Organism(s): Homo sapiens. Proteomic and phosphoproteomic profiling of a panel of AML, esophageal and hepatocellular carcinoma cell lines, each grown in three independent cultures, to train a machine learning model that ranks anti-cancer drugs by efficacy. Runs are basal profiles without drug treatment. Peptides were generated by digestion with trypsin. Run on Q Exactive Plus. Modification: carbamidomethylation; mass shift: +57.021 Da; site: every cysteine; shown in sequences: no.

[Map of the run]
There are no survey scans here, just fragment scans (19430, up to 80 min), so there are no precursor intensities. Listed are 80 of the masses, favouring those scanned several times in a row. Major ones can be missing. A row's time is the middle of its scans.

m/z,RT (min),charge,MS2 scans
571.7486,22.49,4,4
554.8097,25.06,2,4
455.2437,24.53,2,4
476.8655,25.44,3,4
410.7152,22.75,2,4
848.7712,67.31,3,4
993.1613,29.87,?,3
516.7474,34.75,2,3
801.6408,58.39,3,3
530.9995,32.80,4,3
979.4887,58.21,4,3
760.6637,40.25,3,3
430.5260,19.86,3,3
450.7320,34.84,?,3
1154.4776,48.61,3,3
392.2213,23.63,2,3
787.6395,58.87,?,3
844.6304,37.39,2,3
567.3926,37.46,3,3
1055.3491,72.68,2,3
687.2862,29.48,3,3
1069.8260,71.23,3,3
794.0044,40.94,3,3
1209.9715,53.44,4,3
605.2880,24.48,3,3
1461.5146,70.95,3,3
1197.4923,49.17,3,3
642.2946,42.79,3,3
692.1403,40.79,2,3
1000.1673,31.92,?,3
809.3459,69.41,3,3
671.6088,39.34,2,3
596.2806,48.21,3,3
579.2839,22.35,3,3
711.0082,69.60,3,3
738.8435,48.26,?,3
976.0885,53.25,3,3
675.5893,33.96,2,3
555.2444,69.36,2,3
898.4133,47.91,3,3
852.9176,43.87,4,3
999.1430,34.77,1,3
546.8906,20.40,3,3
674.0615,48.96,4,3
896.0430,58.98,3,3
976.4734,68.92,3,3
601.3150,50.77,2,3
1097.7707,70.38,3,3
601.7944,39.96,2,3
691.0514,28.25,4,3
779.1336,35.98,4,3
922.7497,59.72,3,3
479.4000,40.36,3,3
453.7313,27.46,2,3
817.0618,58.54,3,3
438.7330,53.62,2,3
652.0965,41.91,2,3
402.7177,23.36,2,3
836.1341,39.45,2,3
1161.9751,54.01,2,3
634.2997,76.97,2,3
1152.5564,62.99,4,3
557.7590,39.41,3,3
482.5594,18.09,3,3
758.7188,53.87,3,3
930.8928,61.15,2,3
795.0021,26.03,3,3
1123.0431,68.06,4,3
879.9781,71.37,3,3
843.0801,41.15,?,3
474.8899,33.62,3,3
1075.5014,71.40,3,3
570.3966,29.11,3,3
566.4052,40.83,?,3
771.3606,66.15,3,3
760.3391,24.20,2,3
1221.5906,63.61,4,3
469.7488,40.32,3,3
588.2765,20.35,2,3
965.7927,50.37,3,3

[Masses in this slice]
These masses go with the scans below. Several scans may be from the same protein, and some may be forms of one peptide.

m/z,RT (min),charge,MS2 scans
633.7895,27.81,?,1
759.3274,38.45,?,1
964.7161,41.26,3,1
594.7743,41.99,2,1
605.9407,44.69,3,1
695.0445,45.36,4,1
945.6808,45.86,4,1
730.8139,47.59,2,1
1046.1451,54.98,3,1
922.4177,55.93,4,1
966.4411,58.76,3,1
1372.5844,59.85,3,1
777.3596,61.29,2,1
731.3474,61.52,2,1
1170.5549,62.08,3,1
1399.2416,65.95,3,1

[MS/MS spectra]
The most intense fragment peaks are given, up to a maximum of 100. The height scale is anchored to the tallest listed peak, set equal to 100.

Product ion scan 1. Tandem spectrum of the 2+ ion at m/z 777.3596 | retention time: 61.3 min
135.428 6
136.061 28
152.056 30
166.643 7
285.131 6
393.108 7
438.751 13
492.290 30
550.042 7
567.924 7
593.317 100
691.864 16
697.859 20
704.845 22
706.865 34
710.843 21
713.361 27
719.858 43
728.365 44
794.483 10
Peak assignments: no ion series assigned
First choice: unidentified

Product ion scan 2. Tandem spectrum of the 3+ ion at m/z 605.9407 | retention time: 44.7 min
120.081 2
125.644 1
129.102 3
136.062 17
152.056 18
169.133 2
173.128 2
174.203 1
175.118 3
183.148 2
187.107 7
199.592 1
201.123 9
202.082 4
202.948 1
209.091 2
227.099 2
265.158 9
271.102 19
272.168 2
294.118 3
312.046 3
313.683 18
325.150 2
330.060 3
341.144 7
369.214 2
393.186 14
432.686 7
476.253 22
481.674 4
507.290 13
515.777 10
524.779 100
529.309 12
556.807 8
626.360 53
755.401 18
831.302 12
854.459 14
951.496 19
Peak assignments: 175.12 is y(1); 529.31 is y(5); 265.16 is y(5)^2; 626.36 is y(6); 313.68 is y(6)^2; 755.40 is y(7); 831.30 is b(7); 481.67 is b(8)^2; 294.12 is b(3)-98; 393.19 is b(4)-98; 432.69 is b(8)-98^2; 341.14 is int. PEN
First choice: S(ph)HSVPENMVEPPLSGR
Conf.: 0.50
Runners-up: SHS(ph)VPENMVEPPLSGR [0.45]
Source protein: Pleckstrin homology domain-containing family G member 3 (PLEKHG3, A1L390)

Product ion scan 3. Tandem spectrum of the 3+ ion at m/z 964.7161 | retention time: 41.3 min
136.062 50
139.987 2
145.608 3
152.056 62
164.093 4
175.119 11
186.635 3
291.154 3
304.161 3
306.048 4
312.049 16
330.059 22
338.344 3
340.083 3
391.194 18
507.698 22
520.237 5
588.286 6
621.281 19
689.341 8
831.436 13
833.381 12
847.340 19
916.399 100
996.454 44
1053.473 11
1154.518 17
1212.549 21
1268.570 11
Peak assignments: 175.12 is y(1); 304.16 is y(2); 391.19 is y(3); 520.24 is y(4); 621.28 is y(5); 507.70 is y(8)^2; 588.29 is b(5); 689.34 is b(6); 833.38 is b(8); 996.45 is b(9); 1053.47 is b(10); 1154.52 is b(11); 1268.57 is b(12); 916.40 is y(8)-98
First choice: RGPNYTSGYGTNSELS(ph)NPS(ph)ETESER
Conf.: 0.60
Runners-up: RGPNYTSGYGTNS(ph)ELSNPS(ph)ETESER [0.35]
Source protein: RNA-binding protein FXR1 (FXR1, P51114)

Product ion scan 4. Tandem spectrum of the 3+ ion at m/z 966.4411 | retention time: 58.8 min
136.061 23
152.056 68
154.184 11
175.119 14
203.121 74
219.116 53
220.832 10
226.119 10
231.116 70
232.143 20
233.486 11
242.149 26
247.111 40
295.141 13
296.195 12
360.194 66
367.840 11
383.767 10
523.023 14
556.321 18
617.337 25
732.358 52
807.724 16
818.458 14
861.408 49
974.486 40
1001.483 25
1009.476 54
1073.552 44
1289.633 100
Peak assignments: 175.12 is y(1); 232.14 is y(2); 617.34 is y(5); 732.36 is y(6); 861.41 is y(7); 974.49 is y(8); 1073.55 is y(9); 1289.63 is y(11); 1001.48 is y(18)^2; 247.11 is b(2); 360.19 is b(3); 296.20 is b(3)-64; 219.12 is a(2); 203.12 is int. MV-28; 226.12 is int. PQ; 231.12 is int. MV; 242.15 is int. IQ
First choice: M(ox)VIQGPSS(ph)PQGEAMVTDVLEDQKEGR
Conf.: 0.65
Runners-up: M(ox)VIQGPS(ph)SPQGEAMVTDVLEDQKEGR [0.20]
Source protein: TP53-binding protein 1 (TP53BP1, Q12888)

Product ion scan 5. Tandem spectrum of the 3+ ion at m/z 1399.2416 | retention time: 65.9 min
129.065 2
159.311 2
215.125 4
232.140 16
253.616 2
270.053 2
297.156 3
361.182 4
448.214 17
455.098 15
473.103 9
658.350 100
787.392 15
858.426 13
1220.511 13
Peak assignments: 232.14 is y(2); 361.18 is y(3); 448.21 is y(4); 658.35 is y(6); 787.39 is y(7); 858.43 is y(8); 1220.51 is y(11); 297.16 is b(3)-98; 129.07 is int. AG
First choice: NLS(ph)PSQEEAGLEDGVSGEIS(ph)DTELEQTDSCAEPLSEGR
Conf.: 0.10
Runners-up: NLS(ph)PSQEEAGLEDGVS(ph)GEISDTELEQTDSCAEPLSEGR [0.10]; NLS(ph)PS(ph)QEEAGLEDGVSGEISDTELEQTDSCAEPLSEGR [0.10]; NLS(ph)PSQEEAGLEDGVSGEISDT(ph)ELEQTDSCAEPLSEGR [0.05]
Source protein: Poly(A)-specific ribonuclease PARN (PARN, O95453), if the peptide is right

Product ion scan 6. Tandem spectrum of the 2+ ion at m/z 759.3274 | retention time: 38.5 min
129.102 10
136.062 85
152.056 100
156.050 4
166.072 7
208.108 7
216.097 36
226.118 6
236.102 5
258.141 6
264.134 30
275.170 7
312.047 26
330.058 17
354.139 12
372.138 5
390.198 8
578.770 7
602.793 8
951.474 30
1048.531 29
Peak assignments: 275.17 is y(2); 390.20 is y(3); 951.47 is y(8); 1048.53 is y(9); 216.10 is b(2); 129.10 is y(1)-18; 258.14 is y(2)-17; 602.79 is y(11)-98^2
First choice: SQSS(ph)PPYSTIDQK
Conf.: 0.75
Runners-up: SQS(ph)SPPYSTIDQK [0.15]
Source protein: Nik-related protein kinase (NRK, Q7Z2Y5)

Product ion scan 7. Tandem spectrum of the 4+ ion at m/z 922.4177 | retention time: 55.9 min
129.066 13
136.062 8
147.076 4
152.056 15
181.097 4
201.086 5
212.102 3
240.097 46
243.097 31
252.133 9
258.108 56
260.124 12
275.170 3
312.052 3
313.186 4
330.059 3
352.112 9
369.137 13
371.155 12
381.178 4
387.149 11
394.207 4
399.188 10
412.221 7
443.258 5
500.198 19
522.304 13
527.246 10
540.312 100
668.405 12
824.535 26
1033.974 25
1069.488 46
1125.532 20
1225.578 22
Peak assignments: 275.17 is y(2); 443.26 is y(4); 540.31 is y(5); 668.41 is y(6); 243.10 is b(2); 371.16 is b(3); 500.20 is b(4); 1033.97 is y(18)-98^2; 1069.49 is y(19)-98^2; 1225.58 is y(22)-98^2; 201.09 is int. AE; 240.10 is int. EQ-18; 258.11 is int. EQ; 313.19 is int. QLA; 369.14 is int. EQE-18; 387.15 is int. EQE; 394.21 is int. PPAQ; 399.19 is int. EPTA; 527.25 is int. PTAEQ
First choice: (ac)-AEQEPTAEQLAQIAAENEEDEHS(ph)VNYKPPAQK
Conf.: 0.90
Runners-up: nothing close
Source protein: Rho GDP-dissociation inhibitor 1 (ARHGDIA, P52565)

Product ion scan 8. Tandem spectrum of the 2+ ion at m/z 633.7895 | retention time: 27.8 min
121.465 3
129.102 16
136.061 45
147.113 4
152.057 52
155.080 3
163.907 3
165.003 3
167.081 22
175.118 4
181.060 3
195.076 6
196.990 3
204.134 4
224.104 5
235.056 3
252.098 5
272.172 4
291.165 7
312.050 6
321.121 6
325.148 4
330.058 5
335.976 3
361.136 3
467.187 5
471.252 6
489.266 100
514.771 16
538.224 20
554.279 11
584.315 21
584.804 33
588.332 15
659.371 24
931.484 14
Peak assignments: 147.11 is y(1); 204.13 is y(2); 291.17 is y(3); 489.27 is y(5); 588.33 is y(6); 659.37 is y(7); 931.48 is y(10); 514.77 is y(11)^2; 129.10 is y(1)-18; 471.25 is y(5)-18; 584.80 is p-98^2; 155.08 is int. PG
First choice: AS(ph)PGSQAVPTSGK
Conf.: 0.99
Runners-up: nothing close
Source protein: Transmembrane protein 88 (TMEM88, Q6PEY1)

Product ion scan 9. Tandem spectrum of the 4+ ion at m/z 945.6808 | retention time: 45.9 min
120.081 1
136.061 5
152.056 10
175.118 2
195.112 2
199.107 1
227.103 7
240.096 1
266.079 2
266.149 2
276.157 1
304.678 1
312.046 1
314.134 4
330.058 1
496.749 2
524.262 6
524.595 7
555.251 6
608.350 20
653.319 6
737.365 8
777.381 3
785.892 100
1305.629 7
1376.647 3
Peak assignments: 175.12 is y(1); 608.35 is y(6); 304.68 is y(6)^2; 1305.63 is y(13); 653.32 is y(13)^2; 737.37 is y(15)^2; 785.89 is y(16)^2; 524.26 is y(16)^3; 777.38 is y(16)-17^2; 240.10 is b(3)-17; 555.25 is b(7)-18; 195.11 is int. PP; 199.11 is int. PT; 227.10 is int. PE; 266.15 is int. APP; 314.13 is int. PES; 120.08 is Imm-F; 524.60 is y(16)^3 13C
First choice: AGQGTSAPPEAS(ph)PTAAPESSTSFPPAPTSGMSHPPPAAR
Conf.: 0.25
Runners-up: AGQGTS(ph)APPEASPTAAPESSTSFPPAPTSGMSHPPPAAR [0.10]; AGQGTSAPPEASPTAAPESS(ph)TSFPPAPTSGMSHPPPAAR [0.05]; AGQGTSAPPEASPTAAPES(ph)STSFPPAPTSGMSHPPPAAR [0.05]
Source protein: UV excision repair protein RAD23 homolog A (RAD23A, P54725), if the peptide is right

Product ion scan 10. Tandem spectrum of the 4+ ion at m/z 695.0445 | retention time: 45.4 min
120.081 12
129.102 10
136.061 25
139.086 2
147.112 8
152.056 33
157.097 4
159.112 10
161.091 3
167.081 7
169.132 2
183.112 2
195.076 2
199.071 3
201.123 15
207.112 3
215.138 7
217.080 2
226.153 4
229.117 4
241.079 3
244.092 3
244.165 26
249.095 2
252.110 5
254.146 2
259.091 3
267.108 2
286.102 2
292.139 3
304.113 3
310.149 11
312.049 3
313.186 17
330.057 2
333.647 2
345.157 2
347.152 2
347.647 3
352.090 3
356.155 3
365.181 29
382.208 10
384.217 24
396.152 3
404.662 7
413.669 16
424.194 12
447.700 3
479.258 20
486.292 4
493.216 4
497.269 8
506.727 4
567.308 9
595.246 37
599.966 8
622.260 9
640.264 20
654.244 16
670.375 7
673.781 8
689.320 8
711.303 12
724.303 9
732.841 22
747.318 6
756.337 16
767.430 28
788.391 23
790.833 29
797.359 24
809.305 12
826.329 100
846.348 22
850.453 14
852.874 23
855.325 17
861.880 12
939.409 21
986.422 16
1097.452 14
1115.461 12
Peak assignments: 147.11 is y(1); 244.17 is y(2); 595.25 is y(5); 673.78 is y(11)^2; 747.32 is y(12)^2; 790.83 is y(13)^2; 310.15 is b(3); 424.19 is b(4); 640.26 is b(6); 711.30 is b(7); 356.16 is b(7)^2; 826.33 is b(8); 413.67 is b(8)^2; 939.41 is b(9); 129.10 is y(1)-18; 226.15 is y(2)-18; 313.19 is y(3)-98; 157.10 is y(3)-98^2; 497.27 is y(5)-98; 846.35 is y(14)-18^2; 292.14 is b(3)-18; 493.22 is b(5)-18; 622.26 is b(6)-18; 347.15 is b(7)-18^2; 809.31 is b(8)-17; 404.66 is b(8)-18^2; 199.07 is int. SE-18; 201.12 is int. DL-28; 217.08 is int. SE; 229.12 is int. DL; 241.08 is int. EE-18; 244.09 is int. NE; 249.10 is int. EH-18; 252.11 is int. HN; 259.09 is int. EE; 267.11 is int. EH; 352.09 is int. PSS(ph); 396.15 is int. EHE; 120.08 is Imm-F
First choice: TAHNSEADLEESFNEHELEPSS(ph)PK
Conf.: 0.98
Runners-up: nothing close
Source protein: PHD finger protein 6 (PHF6, Q8IWS0)

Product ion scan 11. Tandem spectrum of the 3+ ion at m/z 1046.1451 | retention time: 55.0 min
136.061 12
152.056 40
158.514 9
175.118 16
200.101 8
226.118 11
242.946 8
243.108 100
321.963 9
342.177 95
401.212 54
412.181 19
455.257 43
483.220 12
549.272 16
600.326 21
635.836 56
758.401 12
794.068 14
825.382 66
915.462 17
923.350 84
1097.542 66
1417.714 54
Peak assignments: no ion series assigned
First choice: no peptide assigned

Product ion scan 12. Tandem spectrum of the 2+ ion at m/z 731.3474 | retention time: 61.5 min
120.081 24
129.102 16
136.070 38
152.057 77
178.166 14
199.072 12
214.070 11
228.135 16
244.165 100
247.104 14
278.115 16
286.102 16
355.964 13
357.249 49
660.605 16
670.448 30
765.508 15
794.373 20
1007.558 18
Peak assignments: 244.17 is y(2); 357.25 is y(3); 670.45 is y(6); 129.10 is y(1)-18
First choice: ASSES(ph)SYLSILPK
Conf.: 0.45
Runners-up: ASS(ph)ESSYLSILPK [0.15]; ASSESS(ph)YLSILPK [0.15]; AS(ph)SESSYLSILPK [0.10]
Source protein: Pleckstrin homology-like domain family B member 2 (PHLDB2, Q86SQ0)

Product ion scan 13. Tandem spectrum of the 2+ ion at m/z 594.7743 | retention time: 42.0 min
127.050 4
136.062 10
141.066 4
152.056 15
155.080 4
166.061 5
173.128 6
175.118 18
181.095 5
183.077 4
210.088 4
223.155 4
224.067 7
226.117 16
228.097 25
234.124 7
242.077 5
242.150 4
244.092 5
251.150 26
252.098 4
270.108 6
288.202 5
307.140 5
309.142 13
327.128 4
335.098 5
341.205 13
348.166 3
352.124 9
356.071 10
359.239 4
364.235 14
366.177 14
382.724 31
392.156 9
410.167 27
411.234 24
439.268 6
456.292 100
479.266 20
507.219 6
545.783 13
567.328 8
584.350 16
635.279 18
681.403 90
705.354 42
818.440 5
Peak assignments: 175.12 is y(1); 288.20 is y(2); 359.24 is y(3); 456.29 is y(4); 584.35 is y(5); 681.40 is y(6); 341.21 is y(6)^2; 183.08 is b(2); 270.11 is b(3); 327.13 is b(4); 439.27 is y(4)-17; 567.33 is y(5)-17; 382.72 is y(7)-98^2; 411.23 is y(8)-98^2; 252.10 is b(3)-18; 410.17 is b(5)-98; 507.22 is b(6)-98; 635.28 is b(7)-98; 155.08 is a(2); 545.78 is p-98^2; 226.12 is int. PQ
First choice: (pyro)-QASGT(ph)PQPALR
Conf.: 0.99
Runners-up: nothing close
Source protein: Pleckstrin homology-like domain family B member 2 (PHLDB2, Q86SQ0)

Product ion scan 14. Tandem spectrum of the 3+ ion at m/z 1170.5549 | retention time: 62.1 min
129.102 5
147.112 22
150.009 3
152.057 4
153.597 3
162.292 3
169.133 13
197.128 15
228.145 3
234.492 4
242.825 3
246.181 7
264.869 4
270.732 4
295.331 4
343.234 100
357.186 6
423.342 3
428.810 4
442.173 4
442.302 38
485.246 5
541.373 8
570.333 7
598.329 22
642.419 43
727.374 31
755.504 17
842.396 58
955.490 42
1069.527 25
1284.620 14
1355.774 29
Peak assignments: 147.11 is y(1); 246.18 is y(2); 343.23 is y(3); 442.30 is y(4); 541.37 is y(5); 642.42 is y(6); 755.50 is y(7); 1355.77 is y(13); 228.15 is b(2); 357.19 is b(3); 485.25 is b(4); 598.33 is b(5); 727.37 is b(6); 842.40 is b(7); 955.49 is b(8); 1069.53 is b(9); 1284.62 is b(11); 129.10 is y(1)-18; 570.33 is a(5); 169.13 is int. VP-28; 197.13 is int. VP
First choice: RAEQIEDINNTGTESAS(ph)EEGDDSLLITVVPVK
Conf.: 0.40
Runners-up: RAEQIEDINNTGTES(ph)ASEEGDDSLLITVVPVK [0.35]; RAEQIEDINNTGT(ph)ESASEEGDDSLLITVVPVK [0.15]
Source protein: Nexilin (NEXN, Q0ZGT2)

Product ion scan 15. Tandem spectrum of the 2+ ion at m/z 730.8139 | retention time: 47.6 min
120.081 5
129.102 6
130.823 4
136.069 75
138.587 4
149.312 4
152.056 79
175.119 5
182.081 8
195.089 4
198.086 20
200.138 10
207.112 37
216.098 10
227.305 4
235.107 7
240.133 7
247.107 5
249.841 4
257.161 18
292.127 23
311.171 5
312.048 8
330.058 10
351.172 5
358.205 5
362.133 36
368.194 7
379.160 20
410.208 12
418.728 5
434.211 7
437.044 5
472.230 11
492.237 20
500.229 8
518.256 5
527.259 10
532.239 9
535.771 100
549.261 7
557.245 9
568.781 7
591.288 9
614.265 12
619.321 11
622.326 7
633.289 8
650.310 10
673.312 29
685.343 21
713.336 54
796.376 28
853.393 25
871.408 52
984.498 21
Peak assignments: 182.08 is y(1); 235.11 is b(2); 500.23 is b(4); 557.25 is b(5); 614.27 is b(6); 713.34 is b(7); 871.41 is b(9); 984.50 is b(10); 292.13 is y(2)-18; 379.16 is y(3)-98; 492.24 is y(4)-98; 549.26 is y(5)-98; 650.31 is y(6)-98; 796.38 is b(8)-18; 853.39 is b(9)-18; 527.26 is b(11)-98^2; 591.29 is b(12)-98^2; 207.11 is a(2); 472.23 is a(4); 685.34 is a(7)
First choice: AYQHGGVTGLS(ph)QY
Conf.: 0.99
Runners-up: nothing close
Source protein: Regulator of nonsense transcripts 1 (UPF1, Q92900)

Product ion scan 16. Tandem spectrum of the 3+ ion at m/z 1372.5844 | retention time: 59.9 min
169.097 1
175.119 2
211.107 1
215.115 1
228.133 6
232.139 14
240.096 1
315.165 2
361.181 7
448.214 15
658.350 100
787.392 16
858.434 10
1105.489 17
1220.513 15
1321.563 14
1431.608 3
Peak assignments: 175.12 is y(1); 232.14 is y(2); 361.18 is y(3); 448.21 is y(4); 658.35 is y(6); 787.39 is y(7); 858.43 is y(8); 1105.49 is y(10); 1220.51 is y(11); 1321.56 is y(12); 228.13 is b(2); 315.17 is b(3); 215.12 is y(2)-17; 1431.61 is y(13)-18; 211.11 is b(2)-17
First choice: NLSPS(ph)QEEAGLEDGVSGEISDTELEQTDSCAEPLSEGR
Conf.: 0.25
Runners-up: NLSPSQEEAGLEDGVSGEIS(ph)DTELEQTDSCAEPLSEGR [0.20]; NLSPSQEEAGLEDGVS(ph)GEISDTELEQTDSCAEPLSEGR [0.20]; NLSPSQEEAGLEDGVSGEISDT(ph)ELEQTDSCAEPLSEGR [0.10]
Source protein: Poly(A)-specific ribonuclease PARN (PARN, O95453)

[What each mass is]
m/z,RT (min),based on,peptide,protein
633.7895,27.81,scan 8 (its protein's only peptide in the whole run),AS(ph)PGSQAVPTSGK,TMEM88 (rests on one peptide)
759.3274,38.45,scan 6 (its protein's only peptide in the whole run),SQSS(ph)PPYSTIDQK (site uncertain),NRK (rests on one peptide)
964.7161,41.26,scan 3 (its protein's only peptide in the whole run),RGPNYTSGYGTNSELS(ph)NPS(ph)ETESER (site uncertain),FXR1 (rests on one peptide)
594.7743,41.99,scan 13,(pyro)-QASGT(ph)PQPALR,PHLDB2
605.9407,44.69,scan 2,S(ph)HSVPENMVEPPLSGR (site uncertain),PLEKHG3
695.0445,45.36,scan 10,TAHNSEADLEESFNEHELEPSS(ph)PK,PHF6
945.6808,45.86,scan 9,AGQGTSAPPEAS(ph)PTAAPESSTSFPPAPTSGMSHPPPAAR (only a guess),"RAD23A, if the peptide is right"
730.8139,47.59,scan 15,AYQHGGVTGLS(ph)QY,UPF1
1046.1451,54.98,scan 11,unlabelled,-
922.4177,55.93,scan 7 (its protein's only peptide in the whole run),(ac)-AEQEPTAEQLAQIAAENEEDEHS(ph)VNYKPPAQK,ARHGDIA (rests on one peptide)
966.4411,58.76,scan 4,M(ox)VIQGPSS(ph)PQGEAMVTDVLEDQKEGR (site uncertain),TP53BP1
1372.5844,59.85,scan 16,NLSPS(ph)QEEAGLEDGVSGEISDTELEQTDSCAEPLSEGR (site uncertain),PARN
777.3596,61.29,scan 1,unlabelled,-
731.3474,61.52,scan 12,ASSES(ph)SYLSILPK (site uncertain),PHLDB2
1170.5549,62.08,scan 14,RAEQIEDINNTGTESAS(ph)EEGDDSLLITVVPVK (site uncertain),NEXN
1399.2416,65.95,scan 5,NLS(ph)PSQEEAGLEDGVSGEIS(ph)DTELEQTDSCAEPLSEGR (only a guess),"PARN, if the peptide is right"

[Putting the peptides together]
- Scans 12 and 13: 2 peptides of Pleckstrin homology-like domain family B member 2 (PHLDB2, Q86SQ0). These scans cover residues 400-410 and 561-573 of its 1253 residues.